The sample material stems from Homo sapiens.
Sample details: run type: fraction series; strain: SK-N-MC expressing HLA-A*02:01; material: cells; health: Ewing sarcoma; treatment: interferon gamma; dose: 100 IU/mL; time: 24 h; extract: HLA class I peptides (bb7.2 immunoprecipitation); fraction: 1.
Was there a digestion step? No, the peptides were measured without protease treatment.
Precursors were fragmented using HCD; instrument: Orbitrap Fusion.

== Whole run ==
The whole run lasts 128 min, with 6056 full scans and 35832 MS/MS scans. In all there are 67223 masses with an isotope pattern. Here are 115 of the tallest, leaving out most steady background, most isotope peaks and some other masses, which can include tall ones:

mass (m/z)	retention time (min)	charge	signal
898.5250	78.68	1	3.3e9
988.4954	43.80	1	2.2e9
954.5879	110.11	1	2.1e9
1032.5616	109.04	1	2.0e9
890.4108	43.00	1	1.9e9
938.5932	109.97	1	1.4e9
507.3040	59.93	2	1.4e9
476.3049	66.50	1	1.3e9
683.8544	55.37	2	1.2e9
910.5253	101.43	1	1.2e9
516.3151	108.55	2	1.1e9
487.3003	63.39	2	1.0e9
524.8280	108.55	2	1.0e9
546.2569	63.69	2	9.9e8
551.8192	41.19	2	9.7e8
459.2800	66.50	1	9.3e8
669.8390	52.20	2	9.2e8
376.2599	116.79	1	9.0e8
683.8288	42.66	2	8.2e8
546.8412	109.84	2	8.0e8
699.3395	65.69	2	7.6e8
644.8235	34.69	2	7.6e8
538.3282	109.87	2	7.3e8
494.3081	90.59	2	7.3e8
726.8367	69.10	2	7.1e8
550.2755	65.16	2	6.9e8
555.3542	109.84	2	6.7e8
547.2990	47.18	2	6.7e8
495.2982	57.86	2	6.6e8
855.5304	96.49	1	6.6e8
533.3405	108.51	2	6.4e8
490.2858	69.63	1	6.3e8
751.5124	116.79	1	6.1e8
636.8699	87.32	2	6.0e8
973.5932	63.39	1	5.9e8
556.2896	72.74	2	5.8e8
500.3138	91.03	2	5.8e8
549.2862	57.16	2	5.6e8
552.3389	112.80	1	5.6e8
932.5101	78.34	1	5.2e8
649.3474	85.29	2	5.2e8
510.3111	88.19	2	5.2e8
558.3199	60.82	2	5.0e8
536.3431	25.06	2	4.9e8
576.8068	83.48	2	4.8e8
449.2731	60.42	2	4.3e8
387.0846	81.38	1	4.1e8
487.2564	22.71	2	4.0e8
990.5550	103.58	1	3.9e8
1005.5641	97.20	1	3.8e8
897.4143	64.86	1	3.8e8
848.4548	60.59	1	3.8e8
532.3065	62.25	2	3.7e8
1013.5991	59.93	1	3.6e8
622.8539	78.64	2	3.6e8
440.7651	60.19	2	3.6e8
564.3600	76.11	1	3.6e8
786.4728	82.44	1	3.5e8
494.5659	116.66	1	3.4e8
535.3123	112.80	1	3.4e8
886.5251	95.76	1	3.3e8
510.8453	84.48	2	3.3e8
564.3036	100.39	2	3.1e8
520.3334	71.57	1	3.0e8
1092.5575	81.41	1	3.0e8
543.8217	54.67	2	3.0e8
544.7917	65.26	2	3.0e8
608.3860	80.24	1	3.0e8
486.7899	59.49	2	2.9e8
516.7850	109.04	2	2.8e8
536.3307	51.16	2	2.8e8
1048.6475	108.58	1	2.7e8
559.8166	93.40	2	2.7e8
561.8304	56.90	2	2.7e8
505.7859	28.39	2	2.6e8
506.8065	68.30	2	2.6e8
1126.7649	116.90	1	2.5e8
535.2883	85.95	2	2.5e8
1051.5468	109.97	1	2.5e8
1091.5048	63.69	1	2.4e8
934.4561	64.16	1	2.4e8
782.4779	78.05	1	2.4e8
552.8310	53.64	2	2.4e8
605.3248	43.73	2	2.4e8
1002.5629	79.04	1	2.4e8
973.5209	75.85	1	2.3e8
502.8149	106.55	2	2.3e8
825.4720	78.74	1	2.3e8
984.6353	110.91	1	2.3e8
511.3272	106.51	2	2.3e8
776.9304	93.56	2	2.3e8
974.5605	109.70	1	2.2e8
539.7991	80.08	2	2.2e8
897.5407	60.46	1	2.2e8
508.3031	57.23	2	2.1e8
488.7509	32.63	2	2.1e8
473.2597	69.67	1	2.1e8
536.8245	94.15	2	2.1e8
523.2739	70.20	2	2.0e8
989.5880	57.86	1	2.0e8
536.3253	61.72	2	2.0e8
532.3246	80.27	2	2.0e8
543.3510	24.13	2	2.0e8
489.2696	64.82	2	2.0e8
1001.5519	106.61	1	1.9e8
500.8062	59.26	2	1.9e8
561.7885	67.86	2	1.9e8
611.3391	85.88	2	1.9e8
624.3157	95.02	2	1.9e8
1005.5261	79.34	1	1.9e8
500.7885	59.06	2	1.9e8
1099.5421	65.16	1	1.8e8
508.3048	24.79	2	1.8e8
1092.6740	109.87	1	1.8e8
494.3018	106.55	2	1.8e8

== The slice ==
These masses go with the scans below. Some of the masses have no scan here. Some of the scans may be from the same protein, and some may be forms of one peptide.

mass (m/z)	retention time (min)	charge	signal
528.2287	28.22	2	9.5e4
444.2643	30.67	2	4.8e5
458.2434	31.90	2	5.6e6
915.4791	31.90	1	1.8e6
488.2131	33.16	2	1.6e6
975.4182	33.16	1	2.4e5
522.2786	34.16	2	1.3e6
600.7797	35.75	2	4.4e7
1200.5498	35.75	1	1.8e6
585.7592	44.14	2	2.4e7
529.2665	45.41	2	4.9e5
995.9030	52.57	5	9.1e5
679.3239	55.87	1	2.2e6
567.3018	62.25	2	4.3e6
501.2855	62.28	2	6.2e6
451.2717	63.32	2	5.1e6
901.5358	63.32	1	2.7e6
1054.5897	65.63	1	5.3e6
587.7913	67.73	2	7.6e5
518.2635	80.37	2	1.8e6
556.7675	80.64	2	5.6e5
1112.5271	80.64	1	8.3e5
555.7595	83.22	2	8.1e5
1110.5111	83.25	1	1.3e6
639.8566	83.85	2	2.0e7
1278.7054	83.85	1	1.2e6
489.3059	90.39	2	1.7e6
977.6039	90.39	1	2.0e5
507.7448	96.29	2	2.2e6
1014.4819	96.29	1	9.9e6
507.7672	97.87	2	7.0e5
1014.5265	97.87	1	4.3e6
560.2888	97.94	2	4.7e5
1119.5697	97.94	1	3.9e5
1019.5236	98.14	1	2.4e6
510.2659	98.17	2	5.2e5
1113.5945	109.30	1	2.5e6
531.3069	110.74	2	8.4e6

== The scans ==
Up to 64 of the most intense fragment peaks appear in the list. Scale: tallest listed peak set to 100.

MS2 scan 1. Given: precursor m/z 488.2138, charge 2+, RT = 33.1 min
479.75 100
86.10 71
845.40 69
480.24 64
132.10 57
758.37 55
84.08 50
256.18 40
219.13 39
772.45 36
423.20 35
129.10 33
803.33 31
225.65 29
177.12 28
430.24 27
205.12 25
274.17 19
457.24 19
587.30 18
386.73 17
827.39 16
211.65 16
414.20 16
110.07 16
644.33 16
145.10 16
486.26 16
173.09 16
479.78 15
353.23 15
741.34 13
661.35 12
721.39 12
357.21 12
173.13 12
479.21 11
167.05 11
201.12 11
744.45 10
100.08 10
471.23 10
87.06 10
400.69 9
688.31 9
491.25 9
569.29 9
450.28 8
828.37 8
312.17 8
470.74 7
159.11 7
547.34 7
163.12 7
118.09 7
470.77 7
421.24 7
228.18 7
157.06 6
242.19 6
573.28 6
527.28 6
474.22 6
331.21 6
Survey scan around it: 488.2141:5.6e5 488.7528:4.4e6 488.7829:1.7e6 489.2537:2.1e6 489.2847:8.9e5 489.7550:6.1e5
Proposed sequence: ATDDFNHGV
Match confidence: 0.90
Alternatives: n/a
Fragment assignments:
* 118.09 = y1
* 312.17 = y3
* 573.28 = y5
* 688.31 = y6
* 803.33 = y7
* 173.09 = b2
* 100.08 = y1-H2O
* 145.10 = a2
* 479.21 = precursor-H2O 2+
* 87.06 = imm. N
* 110.07 = imm. H
Probable co-eluting peptide: KLDETGNSL/2 at m/z 488.75, with y1 132.10, y2 219.13, b2 242.19, b3 357.21, b4 486.26, y5 491.25, b5 587.30, b6 644.33, b7 758.37, b8 845.40

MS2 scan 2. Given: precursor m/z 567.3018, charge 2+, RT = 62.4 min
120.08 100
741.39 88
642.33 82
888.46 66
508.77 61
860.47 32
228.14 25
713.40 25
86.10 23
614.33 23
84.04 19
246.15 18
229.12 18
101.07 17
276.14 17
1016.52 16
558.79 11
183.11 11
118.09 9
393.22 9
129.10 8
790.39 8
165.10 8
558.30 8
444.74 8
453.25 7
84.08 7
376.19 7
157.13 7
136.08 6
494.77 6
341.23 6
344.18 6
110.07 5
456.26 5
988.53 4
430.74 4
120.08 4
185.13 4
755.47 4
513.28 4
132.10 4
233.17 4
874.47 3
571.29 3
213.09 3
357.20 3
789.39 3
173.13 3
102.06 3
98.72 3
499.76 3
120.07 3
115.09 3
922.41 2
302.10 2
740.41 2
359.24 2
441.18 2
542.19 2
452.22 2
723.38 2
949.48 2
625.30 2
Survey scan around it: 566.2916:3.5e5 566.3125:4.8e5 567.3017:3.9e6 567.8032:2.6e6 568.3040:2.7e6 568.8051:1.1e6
Proposed sequence: ALRDGEVFQV
Match confidence: 0.99
Alternatives: n/a
Fragment assignments:
* 118.09 = y1
* 246.15 = y2
* 393.22 = y3
* 949.48 = y8
* 185.13 = b2
* 341.23 = b3
* 456.26 = b4
* 513.28 = b5
* 642.33 = b6
* 741.39 = b7
* 888.46 = b8
* 444.74 = b8 2+
* 1016.52 = b9
* 508.77 = b9 2+
* 228.14 = y2-H2O
* 229.12 = y2-NH3
* 376.19 = y3-NH3
* 625.30 = b6-NH3
* 723.38 = b7-H2O
* 499.76 = b9-H2O 2+
* 157.13 = a2
* 614.33 = a6
* 713.40 = a7
* 860.47 = a8
* 988.53 = a9
* 558.30 = precursor-H2O 2+
* 558.79 = precursor-NH3 2+
* 276.14 = internal-FQ
* 302.10 = internal-DGE
* 84.04 = imm. E-H2O
* 86.10 = imm. L/I
* 101.07 = imm. Q
* 102.06 = imm. E
* 120.08 = imm. F

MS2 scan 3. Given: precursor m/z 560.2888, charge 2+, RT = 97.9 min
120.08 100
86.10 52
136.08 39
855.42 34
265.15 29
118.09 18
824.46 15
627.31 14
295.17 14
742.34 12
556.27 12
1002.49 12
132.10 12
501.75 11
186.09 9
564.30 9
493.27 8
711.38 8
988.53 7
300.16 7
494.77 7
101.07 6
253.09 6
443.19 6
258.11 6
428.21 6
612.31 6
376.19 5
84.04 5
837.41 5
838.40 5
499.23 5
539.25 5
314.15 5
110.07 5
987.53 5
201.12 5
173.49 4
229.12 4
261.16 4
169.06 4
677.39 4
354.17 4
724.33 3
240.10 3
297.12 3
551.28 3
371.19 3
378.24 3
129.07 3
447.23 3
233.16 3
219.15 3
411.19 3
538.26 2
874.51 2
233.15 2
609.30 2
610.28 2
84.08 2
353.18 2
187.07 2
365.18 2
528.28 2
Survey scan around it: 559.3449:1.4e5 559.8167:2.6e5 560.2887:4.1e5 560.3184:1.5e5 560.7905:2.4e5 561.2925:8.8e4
Proposed sequence: GQQELADLFV
Match confidence: 0.99
Alternatives: n/a
Fragment assignments:
* 118.09 = y1
* 265.15 = y2
* 378.24 = y3
* 493.27 = y4
* 564.30 = y5
* 677.39 = y6
* 186.09 = b2
* 314.15 = b3
* 443.19 = b4
* 556.27 = b5
* 627.31 = b6
* 742.34 = b7
* 855.42 = b8
* 1002.49 = b9
* 169.06 = b2-NH3
* 297.12 = b3-NH3
* 538.26 = b5-H2O
* 539.25 = b5-NH3
* 609.30 = b6-H2O
* 610.28 = b6-NH3
* 724.33 = b7-H2O
* 837.41 = b8-H2O
* 838.40 = b8-NH3
* 528.28 = a5
* 551.28 = precursor-H2O 2+
* 187.07 = internal-AD
* 201.12 = internal-DL-CO
* 229.12 = internal-DL
* 233.16 = internal-LF-CO
* 240.10 = internal-QE-H2O
* 258.11 = internal-QE
* 261.16 = internal-LF
* 300.16 = internal-LAD
* 353.18 = internal-QEL-H2O
* 371.19 = internal-QEL
* 376.19 = internal-DLF
* 447.23 = internal-ADLF
* 84.04 = imm. E-H2O
* 86.10 = imm. L/I
* 101.07 = imm. Q
* 120.08 = imm. F

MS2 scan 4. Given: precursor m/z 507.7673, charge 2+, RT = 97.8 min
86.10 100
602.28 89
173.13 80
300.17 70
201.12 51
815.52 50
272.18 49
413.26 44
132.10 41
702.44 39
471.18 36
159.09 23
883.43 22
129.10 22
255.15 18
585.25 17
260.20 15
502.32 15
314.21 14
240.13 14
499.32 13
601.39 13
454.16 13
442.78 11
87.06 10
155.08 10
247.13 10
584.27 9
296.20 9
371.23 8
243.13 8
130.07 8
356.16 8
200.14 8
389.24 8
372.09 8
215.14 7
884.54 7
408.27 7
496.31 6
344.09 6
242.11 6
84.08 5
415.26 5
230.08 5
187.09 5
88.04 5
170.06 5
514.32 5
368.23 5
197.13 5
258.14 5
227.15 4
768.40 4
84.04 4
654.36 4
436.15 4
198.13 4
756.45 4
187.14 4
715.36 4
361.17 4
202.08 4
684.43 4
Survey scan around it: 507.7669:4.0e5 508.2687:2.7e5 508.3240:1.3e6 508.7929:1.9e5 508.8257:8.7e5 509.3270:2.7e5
Proposed sequence: WLLPGSNDL
Match confidence: 0.99
Alternatives: n/a
Fragment assignments:
* 132.10 = y1
* 247.13 = y2
* 361.17 = y3
* 602.28 = y6
* 715.36 = y7
* 300.17 = b2
* 413.26 = b3
* 654.36 = b6
* 768.40 = b7
* 883.43 = b8
* 584.27 = y6-H2O
* 585.25 = y6-NH3
* 272.18 = a2
* 155.08 = internal-PG
* 202.08 = internal-SN
* 230.08 = internal-ND
* 242.11 = internal-PGS
* 356.16 = internal-PGSN
* 471.18 = internal-PGSND
* 86.10 = imm. L/I
* 87.06 = imm. N
* 88.04 = imm. D
* 159.09 = imm. W
Probable co-eluting peptide: SLLTVIEKL/2 at m/z 508.32, with b2 201.12, y2 260.20, b3 314.21, y3 389.24, b4 415.26, y4 502.32, b5 514.32, y5 601.39, y6 702.44, b7 756.45, y7 815.52, b8 884.54

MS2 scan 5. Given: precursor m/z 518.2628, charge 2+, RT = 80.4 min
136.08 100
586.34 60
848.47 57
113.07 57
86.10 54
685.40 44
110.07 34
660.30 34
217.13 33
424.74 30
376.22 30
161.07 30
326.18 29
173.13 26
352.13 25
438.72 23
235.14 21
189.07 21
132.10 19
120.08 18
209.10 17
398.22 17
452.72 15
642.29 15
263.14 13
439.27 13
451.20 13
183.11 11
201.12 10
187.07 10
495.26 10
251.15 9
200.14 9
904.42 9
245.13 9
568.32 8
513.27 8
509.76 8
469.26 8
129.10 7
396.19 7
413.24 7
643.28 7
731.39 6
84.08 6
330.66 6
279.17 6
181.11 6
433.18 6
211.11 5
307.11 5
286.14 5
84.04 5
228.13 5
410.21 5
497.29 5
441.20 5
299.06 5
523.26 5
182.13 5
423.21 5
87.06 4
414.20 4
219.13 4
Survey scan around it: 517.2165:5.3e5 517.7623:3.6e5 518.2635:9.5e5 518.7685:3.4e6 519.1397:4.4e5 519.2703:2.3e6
Proposed sequence: QVGEVM[+15.9949]PFI
Match confidence: 0.99
Alternatives: n/a
Fragment assignments:
* 132.10 = y1
* 279.17 = y2
* 376.22 = y3
* 523.26 = y4
* 228.13 = b2
* 414.20 = b4
* 513.27 = b5
* 660.30 = b6
* 904.42 = b8
* 211.11 = b2-NH3
* 396.19 = b4-H2O
* 495.26 = b5-H2O
* 642.29 = b6-H2O
* 200.14 = a2
* 286.14 = internal-VGE
* 433.18 = internal-GEVM[+15.9949]
* 84.04 = imm. E-H2O
* 86.10 = imm. L/I
* 120.08 = imm. F
Probable co-eluting peptide: GMYVFLHAV/2 at m/z 518.77, with b2 189.07, y3 326.18, b3 352.13, y4 439.27, b4 451.20, y5 586.34, y6 685.40, y7 848.47

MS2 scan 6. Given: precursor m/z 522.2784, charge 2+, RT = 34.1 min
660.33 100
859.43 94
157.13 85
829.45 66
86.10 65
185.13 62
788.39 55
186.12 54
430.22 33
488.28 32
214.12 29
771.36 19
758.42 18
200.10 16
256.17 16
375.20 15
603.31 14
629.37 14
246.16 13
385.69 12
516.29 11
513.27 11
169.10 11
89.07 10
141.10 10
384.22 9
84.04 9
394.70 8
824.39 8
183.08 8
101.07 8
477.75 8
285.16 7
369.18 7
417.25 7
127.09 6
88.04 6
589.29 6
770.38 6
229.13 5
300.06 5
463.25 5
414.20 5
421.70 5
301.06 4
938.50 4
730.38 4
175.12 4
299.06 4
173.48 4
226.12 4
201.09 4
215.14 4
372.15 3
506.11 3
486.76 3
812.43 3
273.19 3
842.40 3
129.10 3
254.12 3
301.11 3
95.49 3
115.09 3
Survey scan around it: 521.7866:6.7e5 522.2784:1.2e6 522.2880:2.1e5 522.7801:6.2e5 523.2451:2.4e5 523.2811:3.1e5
Proposed sequence: ALAQGDIERA
Match confidence: 0.99
Alternatives: n/a
Fragment assignments:
* 246.16 = y2
* 375.20 = y3
* 488.28 = y4
* 603.31 = y5
* 660.33 = y6
* 788.39 = y7
* 394.70 = y7 2+
* 859.43 = y8
* 430.22 = y8 2+
* 486.76 = y9 2+
* 185.13 = b2
* 256.17 = b3
* 384.22 = b4
* 477.75 = b9 2+
* 229.13 = y2-NH3
* 770.38 = y7-H2O
* 771.36 = y7-NH3
* 385.69 = y7-H2O 2+
* 842.40 = y8-NH3
* 421.70 = y8-NH3 2+
* 157.13 = a2
* 513.27 = precursor-H2O 2+
* 200.10 = internal-AQ
* 301.11 = internal-QGD
* 372.15 = internal-AQGD
* 84.04 = imm. E-H2O
* 86.10 = imm. L/I
* 88.04 = imm. D
* 101.07 = imm. Q
Probable co-eluting peptide: NVAEINRQV/2 at m/z 521.79, with b2 214.12, b3 285.16, b4 414.20, y4 516.29, y5 629.37, y6 758.42, y7 829.45

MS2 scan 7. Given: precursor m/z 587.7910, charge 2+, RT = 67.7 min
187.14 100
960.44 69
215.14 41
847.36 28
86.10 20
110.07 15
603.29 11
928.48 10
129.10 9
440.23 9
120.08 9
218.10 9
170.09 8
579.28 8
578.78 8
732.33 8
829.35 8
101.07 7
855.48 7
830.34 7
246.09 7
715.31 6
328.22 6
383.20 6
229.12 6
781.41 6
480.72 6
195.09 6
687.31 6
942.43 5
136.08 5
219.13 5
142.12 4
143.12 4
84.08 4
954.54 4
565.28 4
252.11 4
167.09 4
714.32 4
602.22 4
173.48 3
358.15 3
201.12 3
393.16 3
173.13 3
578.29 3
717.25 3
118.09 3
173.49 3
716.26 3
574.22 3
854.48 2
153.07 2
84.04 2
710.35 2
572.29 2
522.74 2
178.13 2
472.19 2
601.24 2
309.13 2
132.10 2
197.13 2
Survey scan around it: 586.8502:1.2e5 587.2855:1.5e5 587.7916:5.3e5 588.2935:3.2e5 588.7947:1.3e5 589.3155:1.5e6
Proposed sequence: TILDEYGHNL
Match confidence: 0.99
Alternatives: n/a
Fragment assignments:
* 132.10 = y1
* 383.20 = y3
* 440.23 = y4
* 603.29 = y5
* 732.33 = y6
* 847.36 = y7
* 960.44 = y8
* 480.72 = y8 2+
* 215.14 = b2
* 328.22 = b3
* 572.29 = b5
* 229.12 = y2-NH3
* 714.32 = y6-H2O
* 715.31 = y6-NH3
* 358.15 = y6-NH3 2+
* 829.35 = y7-H2O
* 830.34 = y7-NH3
* 942.43 = y8-H2O
* 197.13 = b2-H2O
* 187.14 = a2
* 578.78 = precursor-H2O 2+
* 579.28 = precursor-NH3 2+
* 167.09 = internal-GH-CO
* 195.09 = internal-GH
* 252.11 = internal-HN
* 309.13 = internal-GHN
* 472.19 = internal-YGHN
* 84.04 = imm. E-H2O
* 86.10 = imm. L/I
* 110.07 = imm. H
* 136.08 = imm. Y

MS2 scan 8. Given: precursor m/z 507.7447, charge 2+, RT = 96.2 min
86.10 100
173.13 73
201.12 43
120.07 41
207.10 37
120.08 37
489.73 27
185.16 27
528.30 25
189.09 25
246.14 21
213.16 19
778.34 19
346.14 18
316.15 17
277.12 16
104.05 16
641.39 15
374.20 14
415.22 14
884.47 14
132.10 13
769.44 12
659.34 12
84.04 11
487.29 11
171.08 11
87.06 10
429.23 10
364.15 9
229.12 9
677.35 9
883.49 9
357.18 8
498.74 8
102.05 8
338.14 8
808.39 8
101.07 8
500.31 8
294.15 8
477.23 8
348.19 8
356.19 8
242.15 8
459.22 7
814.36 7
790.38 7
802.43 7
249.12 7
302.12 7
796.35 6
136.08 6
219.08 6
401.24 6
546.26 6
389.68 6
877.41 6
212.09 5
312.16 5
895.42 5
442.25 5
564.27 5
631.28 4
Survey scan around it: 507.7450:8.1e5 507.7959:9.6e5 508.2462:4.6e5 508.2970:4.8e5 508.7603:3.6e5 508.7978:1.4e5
Proposed sequence: SLFESIMST
Match confidence: 0.99
Alternatives: n/a
Fragment assignments:
* 120.07 = y1
* 207.10 = y2
* 338.14 = y3
* 814.36 = y7
* 201.12 = b2
* 348.19 = b3
* 477.23 = b4
* 564.27 = b5
* 677.35 = b6
* 808.39 = b7
* 895.42 = b8
* 102.05 = y1-H2O
* 189.09 = y2-H2O
* 796.35 = y7-H2O
* 459.22 = b4-H2O
* 546.26 = b5-H2O
* 659.34 = b6-H2O
* 790.38 = b7-H2O
* 877.41 = b8-H2O
* 173.13 = a2
* 498.74 = precursor-H2O 2+
* 219.08 = internal-MS
* 249.12 = internal-FE-CO
* 277.12 = internal-FE
* 346.14 = internal-FES-H2O
* 364.15 = internal-FES
* 84.04 = imm. E-H2O
* 86.10 = imm. L/I
* 104.05 = imm. M
* 120.08 = imm. F

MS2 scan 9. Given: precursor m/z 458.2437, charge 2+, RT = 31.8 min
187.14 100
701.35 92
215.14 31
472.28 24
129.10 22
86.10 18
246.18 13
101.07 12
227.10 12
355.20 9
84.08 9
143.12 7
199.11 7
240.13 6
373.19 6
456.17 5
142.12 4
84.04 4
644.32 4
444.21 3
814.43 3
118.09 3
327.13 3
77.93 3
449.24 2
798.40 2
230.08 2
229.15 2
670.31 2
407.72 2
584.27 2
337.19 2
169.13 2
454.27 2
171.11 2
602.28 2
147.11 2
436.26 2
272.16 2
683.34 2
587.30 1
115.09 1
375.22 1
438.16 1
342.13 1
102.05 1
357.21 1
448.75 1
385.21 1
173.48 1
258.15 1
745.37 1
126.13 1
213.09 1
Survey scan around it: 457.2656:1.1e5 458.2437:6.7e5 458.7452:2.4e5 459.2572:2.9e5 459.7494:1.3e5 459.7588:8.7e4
Proposed sequence: TLGGDPEKV
Match confidence: 0.99
Alternatives: n/a
Fragment assignments:
* 118.09 = y1
* 246.18 = y2
* 375.22 = y3
* 472.28 = y4
* 587.30 = y5
* 644.32 = y6
* 701.35 = y7
* 814.43 = y8
* 407.72 = y8 2+
* 215.14 = b2
* 272.16 = b3
* 444.21 = b5
* 670.31 = b7
* 798.40 = b8
* 229.15 = y2-NH3
* 357.21 = y3-H2O
* 454.27 = y4-H2O
* 683.34 = y7-H2O
* 187.14 = a2
* 449.24 = precursor-H2O 2+
* 143.12 = internal-LG-CO
* 171.11 = internal-LG
* 199.11 = internal-PE-CO
* 213.09 = internal-DP
* 227.10 = internal-PE
* 230.08 = internal-GGD
* 240.13 = internal-EK-H2O
* 258.15 = internal-EK
* 327.13 = internal-GGDP
* 337.19 = internal-PEK-H2O
* 342.13 = internal-DPE
* 355.20 = internal-PEK
* 84.04 = imm. E-H2O
* 84.08 = imm. K-NH3
* 86.10 = imm. L/I
* 102.05 = imm. E

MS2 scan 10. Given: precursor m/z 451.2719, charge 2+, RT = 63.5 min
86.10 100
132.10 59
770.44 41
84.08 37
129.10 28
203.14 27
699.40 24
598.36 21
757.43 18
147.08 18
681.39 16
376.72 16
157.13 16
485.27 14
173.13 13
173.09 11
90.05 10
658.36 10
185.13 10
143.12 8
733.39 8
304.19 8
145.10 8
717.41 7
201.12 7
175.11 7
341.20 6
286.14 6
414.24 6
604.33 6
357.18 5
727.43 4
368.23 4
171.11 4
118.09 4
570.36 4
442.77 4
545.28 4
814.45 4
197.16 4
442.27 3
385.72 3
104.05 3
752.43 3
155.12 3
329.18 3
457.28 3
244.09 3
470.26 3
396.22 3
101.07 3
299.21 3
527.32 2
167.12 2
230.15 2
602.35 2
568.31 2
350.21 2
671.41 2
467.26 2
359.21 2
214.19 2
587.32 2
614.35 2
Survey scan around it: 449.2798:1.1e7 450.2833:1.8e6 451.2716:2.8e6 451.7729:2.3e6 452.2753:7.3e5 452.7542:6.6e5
Proposed sequence: KLGDAITAL
Match confidence: 0.99
Alternatives: n/a
Fragment assignments:
* 132.10 = y1
* 203.14 = y2
* 304.19 = y3
* 299.21 = b3
* 414.24 = b4
* 485.27 = b5
* 598.36 = b6
* 699.40 = b7
* 350.21 = b7 2+
* 770.44 = b8
* 385.72 = b8 2+
* 185.13 = y2-H2O
* 396.22 = b4-H2O
* 467.26 = b5-H2O
* 681.39 = b7-H2O
* 341.20 = b7-H2O 2+
* 752.43 = b8-H2O
* 376.72 = b8-H2O 2+
* 214.19 = a2
* 457.28 = a5
* 570.36 = a6
* 671.41 = a7
* 442.27 = precursor-H2O 2+
* 143.12 = internal-LG-CO
* 145.10 = internal-TA-CO
* 171.11 = internal-LG
* 173.09 = internal-TA
* 244.09 = internal-GDA
* 286.14 = internal-LGD
* 357.18 = internal-LGDA
* 84.08 = imm. K-NH3
* 86.10 = imm. L/I
* 442.77 = precursor-H2O 2+ M+1

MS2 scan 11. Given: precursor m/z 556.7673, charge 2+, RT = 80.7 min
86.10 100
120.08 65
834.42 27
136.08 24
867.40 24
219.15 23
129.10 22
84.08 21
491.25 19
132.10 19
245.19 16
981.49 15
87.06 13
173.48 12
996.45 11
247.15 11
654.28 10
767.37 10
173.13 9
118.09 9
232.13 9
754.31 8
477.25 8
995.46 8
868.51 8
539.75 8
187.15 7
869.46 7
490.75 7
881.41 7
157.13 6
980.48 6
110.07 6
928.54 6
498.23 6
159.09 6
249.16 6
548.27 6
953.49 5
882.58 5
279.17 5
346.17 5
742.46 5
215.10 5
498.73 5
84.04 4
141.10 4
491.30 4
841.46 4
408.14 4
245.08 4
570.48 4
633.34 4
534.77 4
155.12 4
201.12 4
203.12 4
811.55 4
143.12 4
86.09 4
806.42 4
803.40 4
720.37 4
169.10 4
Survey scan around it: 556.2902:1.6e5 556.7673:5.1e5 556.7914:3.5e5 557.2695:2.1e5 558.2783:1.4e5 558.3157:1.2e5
Proposed sequence: FVEDYLNNV
Match confidence: 0.99
Alternatives: n/a
Fragment assignments:
* 118.09 = y1
* 232.13 = y2
* 346.17 = y3
* 247.15 = b2
* 654.28 = b5
* 767.37 = b6
* 881.41 = b7
* 995.46 = b8
* 215.10 = y2-NH3
* 219.15 = a2
* 245.08 = internal-ED
* 408.14 = internal-EDY
* 84.04 = imm. E-H2O
* 86.10 = imm. L/I
* 87.06 = imm. N
* 120.08 = imm. F
* 136.08 = imm. Y

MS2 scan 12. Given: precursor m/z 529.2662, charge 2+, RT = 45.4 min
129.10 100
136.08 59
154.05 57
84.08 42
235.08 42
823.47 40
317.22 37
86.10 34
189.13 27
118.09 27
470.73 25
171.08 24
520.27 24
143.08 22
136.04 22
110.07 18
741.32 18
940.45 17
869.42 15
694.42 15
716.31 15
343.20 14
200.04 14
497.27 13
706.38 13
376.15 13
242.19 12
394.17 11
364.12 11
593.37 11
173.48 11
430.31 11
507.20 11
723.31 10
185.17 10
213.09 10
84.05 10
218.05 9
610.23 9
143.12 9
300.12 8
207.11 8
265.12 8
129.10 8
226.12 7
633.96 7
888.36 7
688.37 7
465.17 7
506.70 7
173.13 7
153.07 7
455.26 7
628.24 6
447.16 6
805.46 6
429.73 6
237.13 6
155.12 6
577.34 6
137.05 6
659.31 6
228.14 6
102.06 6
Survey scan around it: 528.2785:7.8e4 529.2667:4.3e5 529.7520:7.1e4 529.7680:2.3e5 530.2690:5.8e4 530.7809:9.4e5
Proposed sequence: SM[+15.9949]ETYLKAV
Match confidence: 0.99
Alternatives: n/a
Fragment assignments:
* 118.09 = y1
* 189.13 = y2
* 317.22 = y3
* 430.31 = y4
* 593.37 = y5
* 694.42 = y6
* 823.47 = y7
* 235.08 = b2
* 364.12 = b3
* 465.17 = b4
* 628.24 = b5
* 741.32 = b6
* 869.42 = b7
* 940.45 = b8
* 470.73 = b8 2+
* 805.46 = y7-H2O
* 171.08 = b2-CH4SO
* 300.12 = b3-CH4SO
* 447.16 = b4-H2O
* 610.23 = b5-H2O
* 723.31 = b6-H2O
* 497.27 = precursor-CH4SO 2+
* 520.27 = precursor-H2O 2+
* 237.13 = internal-TY-CO
* 242.19 = internal-LK
* 265.12 = internal-TY
* 376.15 = internal-ETY-H2O
* 394.17 = internal-ETY
* 84.05 = imm. E-H2O
* 84.08 = imm. K-NH3
* 86.10 = imm. L/I
* 102.06 = imm. E
* 136.08 = imm. Y

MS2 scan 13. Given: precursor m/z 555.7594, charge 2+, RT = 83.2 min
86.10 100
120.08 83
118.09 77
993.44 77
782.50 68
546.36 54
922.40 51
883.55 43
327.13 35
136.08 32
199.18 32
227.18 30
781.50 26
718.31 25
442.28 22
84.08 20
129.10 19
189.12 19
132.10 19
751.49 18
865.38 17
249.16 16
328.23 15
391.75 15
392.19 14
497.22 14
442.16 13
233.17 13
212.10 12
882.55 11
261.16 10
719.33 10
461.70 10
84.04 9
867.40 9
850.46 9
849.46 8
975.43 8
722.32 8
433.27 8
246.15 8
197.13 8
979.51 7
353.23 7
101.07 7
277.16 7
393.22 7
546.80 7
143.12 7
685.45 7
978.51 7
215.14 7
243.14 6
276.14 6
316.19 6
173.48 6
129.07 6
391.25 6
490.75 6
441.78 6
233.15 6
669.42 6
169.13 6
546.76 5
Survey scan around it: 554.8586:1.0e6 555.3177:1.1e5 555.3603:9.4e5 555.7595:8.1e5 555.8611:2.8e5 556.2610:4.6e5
Proposed sequence: YLDPNDFGAV
Match confidence: 0.99
Alternatives: n/a
Fragment assignments:
* 118.09 = y1
* 189.12 = y2
* 246.15 = y3
* 393.22 = y4
* 277.16 = b2
* 392.19 = b3
* 718.31 = b6
* 865.38 = b7
* 922.40 = b8
* 993.44 = b9
* 975.43 = b9-H2O
* 249.16 = a2
* 546.76 = precursor-H2O 2+
* 101.07 = internal-GA-CO
* 129.07 = internal-GA
* 212.10 = internal-PN
* 276.14 = internal-FGA
* 327.13 = internal-DPN
* 442.16 = internal-DPND
* 86.10 = imm. L/I
* 120.08 = imm. F
* 136.08 = imm. Y
Probable co-eluting peptide: LLTPVRLPSI/2 at m/z 554.86, with y1 132.10, b2 227.18, y3 316.19, b3 328.23, y7 781.50, y8 882.55

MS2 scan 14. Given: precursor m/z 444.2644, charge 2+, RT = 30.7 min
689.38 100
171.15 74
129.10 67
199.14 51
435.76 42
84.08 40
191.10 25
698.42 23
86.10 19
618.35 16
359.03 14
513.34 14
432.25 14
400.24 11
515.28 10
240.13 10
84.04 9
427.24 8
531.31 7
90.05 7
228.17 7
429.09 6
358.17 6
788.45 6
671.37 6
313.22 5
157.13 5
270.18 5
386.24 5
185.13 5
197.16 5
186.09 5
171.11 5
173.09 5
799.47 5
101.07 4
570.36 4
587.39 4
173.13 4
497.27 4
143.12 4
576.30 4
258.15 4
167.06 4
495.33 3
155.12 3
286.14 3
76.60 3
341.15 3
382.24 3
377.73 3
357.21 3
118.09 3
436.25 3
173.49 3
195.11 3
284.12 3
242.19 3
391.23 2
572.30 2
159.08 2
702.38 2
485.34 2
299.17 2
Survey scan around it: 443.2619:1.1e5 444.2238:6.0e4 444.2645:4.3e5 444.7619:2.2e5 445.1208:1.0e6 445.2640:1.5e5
Proposed sequence: VVASVKEGV
Match confidence: 0.90
Alternatives: n/a
Fragment assignments:
* 118.09 = y1
* 432.25 = y4
* 531.31 = y5
* 618.35 = y6
* 689.38 = y7
* 788.45 = y8
* 199.14 = b2
* 270.18 = b3
* 357.21 = b4
* 286.14 = y3-H2O
* 671.37 = y7-H2O
* 171.15 = a2
* 242.19 = a3
* 143.12 = internal-VA-CO
* 159.08 = internal-AS
* 171.11 = internal-VA
* 228.17 = internal-VK
* 240.13 = internal-KE-H2O
* 258.15 = internal-KE
* 386.24 = internal-ASVK
* 84.04 = imm. E-H2O
* 84.08 = imm. K-NH3
Probable co-eluting peptide: KIASIGQTA/2 at m/z 444.76, with y1 90.05, y2 191.10, b3 313.22, b5 513.34, b6 570.36, y6 576.30, b7 698.42, b8 799.47

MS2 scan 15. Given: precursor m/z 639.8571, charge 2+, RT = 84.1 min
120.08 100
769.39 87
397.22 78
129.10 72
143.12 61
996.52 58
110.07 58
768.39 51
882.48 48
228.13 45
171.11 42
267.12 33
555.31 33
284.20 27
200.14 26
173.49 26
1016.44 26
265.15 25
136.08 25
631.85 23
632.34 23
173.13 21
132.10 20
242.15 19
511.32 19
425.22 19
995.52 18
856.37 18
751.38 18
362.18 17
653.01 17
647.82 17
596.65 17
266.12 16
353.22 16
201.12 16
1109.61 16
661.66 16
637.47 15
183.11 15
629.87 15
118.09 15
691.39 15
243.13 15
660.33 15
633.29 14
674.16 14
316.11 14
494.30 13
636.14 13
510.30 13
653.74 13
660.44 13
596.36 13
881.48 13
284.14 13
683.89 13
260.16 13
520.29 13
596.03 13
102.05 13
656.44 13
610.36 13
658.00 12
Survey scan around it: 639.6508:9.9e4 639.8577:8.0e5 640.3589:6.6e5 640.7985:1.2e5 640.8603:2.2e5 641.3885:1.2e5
Proposed sequence: GLLNIEEIHQL
Match confidence: 0.99
Alternatives: n/a
Fragment assignments:
* 132.10 = y1
* 260.16 = y2
* 397.22 = y3
* 510.30 = y4
* 768.39 = y6
* 881.48 = y7
* 995.52 = y8
* 171.11 = b2
* 284.20 = b3
* 511.32 = b5
* 882.48 = b8
* 242.15 = y2-H2O
* 243.13 = y2-NH3
* 494.30 = b5-NH3
* 143.12 = a2
* 102.05 = imm. E
* 110.07 = imm. H

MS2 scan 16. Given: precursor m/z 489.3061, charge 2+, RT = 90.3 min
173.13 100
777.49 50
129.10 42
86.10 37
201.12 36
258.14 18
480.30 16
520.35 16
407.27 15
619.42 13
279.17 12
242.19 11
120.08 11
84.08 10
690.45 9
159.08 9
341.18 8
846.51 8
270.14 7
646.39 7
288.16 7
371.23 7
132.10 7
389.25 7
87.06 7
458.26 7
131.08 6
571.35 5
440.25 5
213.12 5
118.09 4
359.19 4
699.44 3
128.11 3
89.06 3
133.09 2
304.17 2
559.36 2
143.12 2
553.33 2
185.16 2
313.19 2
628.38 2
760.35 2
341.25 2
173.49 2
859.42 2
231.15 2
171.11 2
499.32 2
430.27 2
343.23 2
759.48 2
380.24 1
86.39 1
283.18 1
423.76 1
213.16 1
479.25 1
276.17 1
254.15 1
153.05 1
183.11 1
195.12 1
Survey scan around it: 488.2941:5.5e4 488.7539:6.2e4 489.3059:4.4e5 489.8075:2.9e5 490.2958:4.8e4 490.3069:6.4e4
Proposed sequence: SLSAVIKFL
Match confidence: 0.99
Alternatives: n/a
Fragment assignments:
* 132.10 = y1
* 279.17 = y2
* 407.27 = y3
* 520.35 = y4
* 619.42 = y5
* 690.45 = y6
* 777.49 = y7
* 389.25 = y7 2+
* 201.12 = b2
* 288.16 = b3
* 359.19 = b4
* 458.26 = b5
* 571.35 = b6
* 699.44 = b7
* 846.51 = b8
* 423.76 = b8 2+
* 759.48 = y7-H2O
* 380.24 = y7-H2O 2+
* 183.11 = b2-H2O
* 270.14 = b3-H2O
* 341.18 = b4-H2O
* 440.25 = b5-H2O
* 553.33 = b6-H2O
* 173.13 = a2
* 430.27 = a5
* 480.30 = precursor-H2O 2+
* 131.08 = internal-SA-CO
* 143.12 = internal-AV-CO
* 159.08 = internal-SA
* 171.11 = internal-AV
* 185.16 = internal-VI-CO
* 213.16 = internal-VI
* 242.19 = internal-IK
* 258.14 = internal-SAV
* 276.17 = internal-KF
* 341.25 = internal-VIK
* 371.23 = internal-LSAV
* 84.08 = imm. K-NH3
* 86.10 = imm. L/I
* 120.08 = imm. F

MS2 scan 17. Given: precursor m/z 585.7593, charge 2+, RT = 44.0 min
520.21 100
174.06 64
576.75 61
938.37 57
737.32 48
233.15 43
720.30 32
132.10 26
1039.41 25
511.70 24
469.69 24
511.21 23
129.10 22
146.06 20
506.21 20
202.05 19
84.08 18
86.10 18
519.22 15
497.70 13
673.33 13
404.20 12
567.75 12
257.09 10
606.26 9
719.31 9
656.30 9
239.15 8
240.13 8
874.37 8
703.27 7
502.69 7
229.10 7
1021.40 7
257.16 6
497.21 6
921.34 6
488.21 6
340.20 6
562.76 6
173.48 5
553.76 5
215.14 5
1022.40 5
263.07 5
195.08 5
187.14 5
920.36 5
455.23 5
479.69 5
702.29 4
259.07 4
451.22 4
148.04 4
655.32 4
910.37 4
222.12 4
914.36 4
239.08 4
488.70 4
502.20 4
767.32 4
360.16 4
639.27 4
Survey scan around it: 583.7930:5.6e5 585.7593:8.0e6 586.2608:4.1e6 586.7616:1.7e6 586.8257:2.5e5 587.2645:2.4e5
Proposed sequence: no reliable match

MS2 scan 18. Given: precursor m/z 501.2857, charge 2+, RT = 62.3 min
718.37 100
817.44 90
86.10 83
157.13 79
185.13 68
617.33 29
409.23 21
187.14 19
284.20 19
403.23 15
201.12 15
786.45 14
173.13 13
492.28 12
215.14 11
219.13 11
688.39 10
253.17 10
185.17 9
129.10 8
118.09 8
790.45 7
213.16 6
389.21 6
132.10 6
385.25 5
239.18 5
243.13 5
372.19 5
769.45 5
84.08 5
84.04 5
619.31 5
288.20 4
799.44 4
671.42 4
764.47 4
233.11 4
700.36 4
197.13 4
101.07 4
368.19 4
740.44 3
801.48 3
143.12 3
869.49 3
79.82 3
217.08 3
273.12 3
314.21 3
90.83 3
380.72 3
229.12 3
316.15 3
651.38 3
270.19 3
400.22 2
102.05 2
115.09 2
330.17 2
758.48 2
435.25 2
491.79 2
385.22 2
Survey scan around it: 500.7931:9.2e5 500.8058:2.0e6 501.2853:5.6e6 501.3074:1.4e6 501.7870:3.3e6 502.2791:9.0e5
Proposed sequence: ALVTDLRDV
Match confidence: 0.99
Alternatives: n/a
Fragment assignments:
* 118.09 = y1
* 233.11 = y2
* 389.21 = y3
* 617.33 = y5
* 718.37 = y6
* 817.44 = y7
* 409.23 = y7 2+
* 185.13 = b2
* 284.20 = b3
* 385.25 = b4
* 769.45 = b7
* 372.19 = y3-NH3
* 700.36 = y6-H2O
* 799.44 = y7-H2O
* 400.22 = y7-H2O 2+
* 157.13 = a2
* 492.28 = precursor-H2O 2+
* 173.13 = internal-VT-CO
* 185.17 = internal-LV-CO
* 201.12 = internal-VT
* 213.16 = internal-LV
* 217.08 = internal-TD
* 229.12 = internal-DL
* 270.19 = internal-LR
* 314.21 = internal-LVT
* 316.15 = internal-VTD
* 330.17 = internal-TDL
* 385.22 = internal-DLR
* 86.10 = imm. L/I

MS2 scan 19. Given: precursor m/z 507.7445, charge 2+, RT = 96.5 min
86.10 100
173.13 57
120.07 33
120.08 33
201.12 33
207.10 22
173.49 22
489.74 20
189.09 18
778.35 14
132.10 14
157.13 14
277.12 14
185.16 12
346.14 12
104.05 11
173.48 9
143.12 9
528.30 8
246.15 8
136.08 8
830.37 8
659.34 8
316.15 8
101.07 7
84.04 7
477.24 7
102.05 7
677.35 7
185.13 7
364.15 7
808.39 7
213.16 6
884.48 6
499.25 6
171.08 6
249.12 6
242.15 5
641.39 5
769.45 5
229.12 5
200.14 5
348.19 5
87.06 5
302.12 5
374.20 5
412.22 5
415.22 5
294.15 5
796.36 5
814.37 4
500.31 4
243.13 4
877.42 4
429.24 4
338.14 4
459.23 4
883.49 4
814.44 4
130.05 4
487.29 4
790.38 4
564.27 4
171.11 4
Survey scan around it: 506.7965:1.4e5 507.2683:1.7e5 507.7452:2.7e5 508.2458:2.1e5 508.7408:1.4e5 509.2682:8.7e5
The same precursor as scan 8 and at about the same time. Shared peaks include that scan's b4, b5, b6, b7, y1, y2, y3 and y7.
Proposed sequence: SLFESIMST
Match confidence: 0.99
Alternatives: n/a
Fragment assignments:
* 120.07 = y1
* 207.10 = y2
* 338.14 = y3
* 814.37 = y7
* 201.12 = b2
* 348.19 = b3
* 477.24 = b4
* 564.27 = b5
* 677.35 = b6
* 808.39 = b7
* 102.05 = y1-H2O
* 189.09 = y2-H2O
* 796.36 = y7-H2O
* 459.23 = b4-H2O
* 659.34 = b6-H2O
* 790.38 = b7-H2O
* 877.42 = b8-H2O
* 173.13 = a2
* 249.12 = internal-FE-CO
* 277.12 = internal-FE
* 346.14 = internal-FES-H2O
* 364.15 = internal-FES
* 84.04 = imm. E-H2O
* 86.10 = imm. L/I
* 104.05 = imm. M
* 120.08 = imm. F

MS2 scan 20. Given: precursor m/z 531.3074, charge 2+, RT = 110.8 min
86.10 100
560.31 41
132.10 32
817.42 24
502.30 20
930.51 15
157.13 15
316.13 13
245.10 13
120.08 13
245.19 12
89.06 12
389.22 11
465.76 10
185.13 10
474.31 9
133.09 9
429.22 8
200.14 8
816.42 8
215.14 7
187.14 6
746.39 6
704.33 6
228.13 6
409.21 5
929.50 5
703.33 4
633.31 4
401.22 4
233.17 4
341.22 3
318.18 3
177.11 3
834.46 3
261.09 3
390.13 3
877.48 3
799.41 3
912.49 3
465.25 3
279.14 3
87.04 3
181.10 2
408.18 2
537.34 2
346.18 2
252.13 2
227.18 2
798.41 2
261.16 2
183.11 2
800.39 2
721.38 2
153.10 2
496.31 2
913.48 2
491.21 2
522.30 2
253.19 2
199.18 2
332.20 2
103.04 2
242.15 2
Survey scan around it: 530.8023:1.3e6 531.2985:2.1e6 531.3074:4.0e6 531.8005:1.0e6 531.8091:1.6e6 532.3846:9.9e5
Proposed sequence: ALFGIPM[+15.9949]ALI
Match confidence: 0.99
Alternatives: n/a
Fragment assignments:
* 132.10 = y1
* 245.19 = y2
* 560.31 = y5
* 877.48 = y8
* 185.13 = b2
* 332.20 = b3
* 389.22 = b4
* 502.30 = b5
* 746.39 = b7
* 930.51 = b9
* 227.18 = y2-H2O
* 496.31 = y5-CH4SO
* 157.13 = a2
* 474.31 = a5
* 522.30 = precursor-H2O 2+
* 233.17 = internal-LF-CO
* 245.10 = internal-PM[+15.9949]
* 261.16 = internal-LF
* 316.13 = internal-PM[+15.9949]A
* 318.18 = internal-LFG
* 429.22 = internal-IPM[+15.9949]A
* 86.10 = imm. L/I
* 120.08 = imm. F

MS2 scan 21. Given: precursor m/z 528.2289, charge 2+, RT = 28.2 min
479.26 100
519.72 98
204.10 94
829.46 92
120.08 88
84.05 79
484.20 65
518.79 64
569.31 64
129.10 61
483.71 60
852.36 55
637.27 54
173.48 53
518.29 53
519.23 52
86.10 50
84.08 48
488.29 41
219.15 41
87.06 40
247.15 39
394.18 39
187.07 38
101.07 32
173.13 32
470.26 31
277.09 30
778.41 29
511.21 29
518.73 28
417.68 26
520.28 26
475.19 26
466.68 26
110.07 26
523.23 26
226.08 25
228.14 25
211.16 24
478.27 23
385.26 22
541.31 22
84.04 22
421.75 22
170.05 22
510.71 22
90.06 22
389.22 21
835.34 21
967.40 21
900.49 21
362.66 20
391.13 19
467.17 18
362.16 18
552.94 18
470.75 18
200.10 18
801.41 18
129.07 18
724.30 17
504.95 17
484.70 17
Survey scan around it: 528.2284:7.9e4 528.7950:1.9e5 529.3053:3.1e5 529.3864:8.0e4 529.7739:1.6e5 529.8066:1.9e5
Proposed sequence: FVM[+15.9949]ENSQNA
Match confidence: 0.98
Alternatives: n/a
Fragment assignments:
* 90.06 = y1
* 204.10 = y2
* 247.15 = b2
* 394.18 = b3
* 523.23 = b4
* 637.27 = b5
* 724.30 = b6
* 852.36 = b7
* 187.07 = y2-NH3
* 835.34 = b7-NH3
* 219.15 = a2
* 519.23 = precursor-H2O 2+
* 519.72 = precursor-NH3 2+
* 391.13 = internal-M[+15.9949]EN
* 84.05 = imm. E-H2O
* 87.06 = imm. N
* 101.07 = imm. Q
* 120.08 = imm. F

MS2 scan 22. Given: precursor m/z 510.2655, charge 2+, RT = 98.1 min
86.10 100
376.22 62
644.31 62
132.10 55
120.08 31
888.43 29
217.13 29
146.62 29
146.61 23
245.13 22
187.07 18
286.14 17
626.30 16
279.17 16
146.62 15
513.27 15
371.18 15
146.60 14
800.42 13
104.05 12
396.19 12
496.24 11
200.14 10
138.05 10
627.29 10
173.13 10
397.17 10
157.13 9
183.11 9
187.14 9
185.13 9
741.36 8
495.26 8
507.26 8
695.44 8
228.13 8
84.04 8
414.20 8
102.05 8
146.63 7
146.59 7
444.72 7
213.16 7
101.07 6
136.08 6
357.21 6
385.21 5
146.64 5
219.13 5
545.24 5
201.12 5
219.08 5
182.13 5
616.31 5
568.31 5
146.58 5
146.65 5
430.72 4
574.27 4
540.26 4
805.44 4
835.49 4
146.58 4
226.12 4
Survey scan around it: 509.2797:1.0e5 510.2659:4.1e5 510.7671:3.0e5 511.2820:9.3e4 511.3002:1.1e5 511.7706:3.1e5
Against scan 5, the neutral mass is about 15.99 Da lighter. The peaks in common include scan 5's b2, b4, b5, y1, y2 and y3. Moved by the same mass: scan 5's b6 to 644.31, b8 to 888.43, y4 to 507.26.
Proposed sequence: QVGEVMPFI
Match confidence: 0.99
Alternatives: n/a
Fragment assignments:
* 132.10 = y1
* 279.17 = y2
* 376.22 = y3
* 507.26 = y4
* 228.13 = b2
* 414.20 = b4
* 513.27 = b5
* 644.31 = b6
* 741.36 = b7
* 888.43 = b8
* 396.19 = b4-H2O
* 397.17 = b4-NH3
* 495.26 = b5-H2O
* 496.24 = b5-NH3
* 626.30 = b6-H2O
* 627.29 = b6-NH3
* 101.07 = a1
* 200.14 = a2
* 616.31 = a6
* 187.07 = internal-GE
* 217.13 = internal-PF-CO
* 245.13 = internal-PF
* 286.14 = internal-VGE
* 385.21 = internal-VGEV
* 84.04 = imm. E-H2O
* 86.10 = imm. L/I
* 102.05 = imm. E
* 104.05 = imm. M
* 120.08 = imm. F

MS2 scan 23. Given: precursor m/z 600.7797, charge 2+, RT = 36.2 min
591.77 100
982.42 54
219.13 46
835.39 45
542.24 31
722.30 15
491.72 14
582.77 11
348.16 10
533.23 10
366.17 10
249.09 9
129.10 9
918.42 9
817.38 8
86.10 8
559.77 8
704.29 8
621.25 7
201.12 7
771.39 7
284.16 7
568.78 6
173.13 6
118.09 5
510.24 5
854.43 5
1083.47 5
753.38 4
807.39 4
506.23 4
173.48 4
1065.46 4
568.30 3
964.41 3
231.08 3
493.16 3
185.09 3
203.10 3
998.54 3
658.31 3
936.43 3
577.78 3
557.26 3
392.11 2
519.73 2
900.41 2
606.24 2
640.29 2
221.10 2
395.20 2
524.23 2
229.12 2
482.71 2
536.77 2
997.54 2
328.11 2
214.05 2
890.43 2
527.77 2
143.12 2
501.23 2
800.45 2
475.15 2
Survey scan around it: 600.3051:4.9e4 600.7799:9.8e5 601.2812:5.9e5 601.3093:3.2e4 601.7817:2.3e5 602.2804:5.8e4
Proposed sequence: [-17.0265]-QTWHWLM[+15.9949]TV
Match confidence: 0.99
Alternatives: n/a
Fragment assignments:
* 118.09 = y1
* 219.13 = y2
* 366.17 = y3
* 722.30 = b5
* 835.39 = b6
* 982.42 = b7
* 491.72 = b7 2+
* 1083.47 = b8
* 542.24 = b8 2+
* 201.12 = y2-H2O
* 348.16 = y3-H2O
* 704.29 = b5-H2O
* 817.38 = b6-H2O
* 918.42 = b7-CH4SO
* 964.41 = b7-H2O
* 482.71 = b7-H2O 2+
* 1065.46 = b8-H2O
* 533.23 = b8-H2O 2+
* 185.09 = a2
* 807.39 = a6
* 568.78 = precursor-CH4SO 2+
* 591.77 = precursor-H2O 2+
* 221.10 = internal-M[+15.9949]T-CO
* 231.08 = internal-M[+15.9949]T-H2O
* 249.09 = internal-M[+15.9949]T
* 86.10 = imm. L/I

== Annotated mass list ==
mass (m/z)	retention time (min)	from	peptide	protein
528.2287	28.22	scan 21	FVM[+15.9949]ENSQNA	XPO1
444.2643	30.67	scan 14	VVASVKEGV	-
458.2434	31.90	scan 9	TLGGDPEKV	IREB2
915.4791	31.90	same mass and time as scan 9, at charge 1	TLGGDPEKV	IREB2
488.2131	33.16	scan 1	ATDDFNHGV	NEURL4
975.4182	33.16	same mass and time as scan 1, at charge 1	ATDDFNHGV	NEURL4
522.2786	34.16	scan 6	ALAQGDIERA	TTC21B
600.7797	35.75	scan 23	[-17.0265]-QTWHWLM[+15.9949]TV	ATP9A
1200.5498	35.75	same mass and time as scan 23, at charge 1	[-17.0265]-QTWHWLM[+15.9949]TV	ATP9A
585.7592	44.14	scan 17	no label	-
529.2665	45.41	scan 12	SM[+15.9949]ETYLKAV	IREB2
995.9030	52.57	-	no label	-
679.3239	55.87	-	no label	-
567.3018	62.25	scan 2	ALRDGEVFQV	NEURL4
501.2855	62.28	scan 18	ALVTDLRDV	PFAS
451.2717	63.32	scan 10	KLGDAITAL	TTC21B
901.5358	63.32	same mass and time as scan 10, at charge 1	KLGDAITAL	TTC21B
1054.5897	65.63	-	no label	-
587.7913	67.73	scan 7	TILDEYGHNL	NEURL4
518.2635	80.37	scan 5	QVGEVM[+15.9949]PFI	XPO1
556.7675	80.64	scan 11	FVEDYLNNV	ITPR3
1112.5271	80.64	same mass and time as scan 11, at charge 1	FVEDYLNNV	ITPR3
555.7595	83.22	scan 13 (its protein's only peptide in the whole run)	YLDPNDFGAV	ADCK1 (rests on one peptide)
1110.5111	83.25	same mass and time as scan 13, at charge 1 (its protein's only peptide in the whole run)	YLDPNDFGAV	ADCK1 (rests on one peptide)
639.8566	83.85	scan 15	GLLNIEEIHQL	PLCH1
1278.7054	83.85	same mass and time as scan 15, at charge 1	GLLNIEEIHQL	PLCH1
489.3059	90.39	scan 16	SLSAVIKFL	MSH2
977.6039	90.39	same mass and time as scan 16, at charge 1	SLSAVIKFL	MSH2
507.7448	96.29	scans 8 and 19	SLFESIMST	PFAS
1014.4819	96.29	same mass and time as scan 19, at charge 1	SLFESIMST	PFAS
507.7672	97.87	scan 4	WLLPGSNDL	PFAS
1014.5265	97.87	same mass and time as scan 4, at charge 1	WLLPGSNDL	PFAS
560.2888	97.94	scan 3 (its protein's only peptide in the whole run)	GQQELADLFV	GARS1 (rests on one peptide)
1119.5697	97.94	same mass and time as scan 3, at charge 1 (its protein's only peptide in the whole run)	GQQELADLFV	GARS1 (rests on one peptide)
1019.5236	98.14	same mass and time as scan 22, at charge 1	QVGEVMPFI	XPO1
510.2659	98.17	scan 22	QVGEVMPFI	XPO1
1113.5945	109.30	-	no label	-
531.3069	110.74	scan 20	ALFGIPM[+15.9949]ALI	CAV1

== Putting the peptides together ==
- Scans 1, 2 and 7: 3 peptides of Neuralized-like protein 4 (NEURL4, Q96JN8). These scans cover residues 545-553, 559-568 and 620-629 of its 1562 residues.
- Scans 4, 8, 18 and 19: 3 peptides of Phosphoribosylformylglycinamidine synthase (PFAS, O15067). These scans cover residues 78-86, 249-257 and 754-762 of its 1338 residues.
- Scans 5, 21 and 22: 2 peptides of Exportin-1 (XPO1, O14980). These scans cover residues 211-219 and 603-611 of its 1071 residues.
- Scans 6 and 10: 2 peptides of Tetratricopeptide repeat protein 21B (TTC21B, Q7Z4L5). These scans cover residues 664-673 and 846-854 of its 1316 residues.
- Scans 9 and 12: 2 peptides of Iron-responsive element-binding protein 2 (IREB2, P48200). These scans cover residues 108-116 and 407-415 of its 963 residues.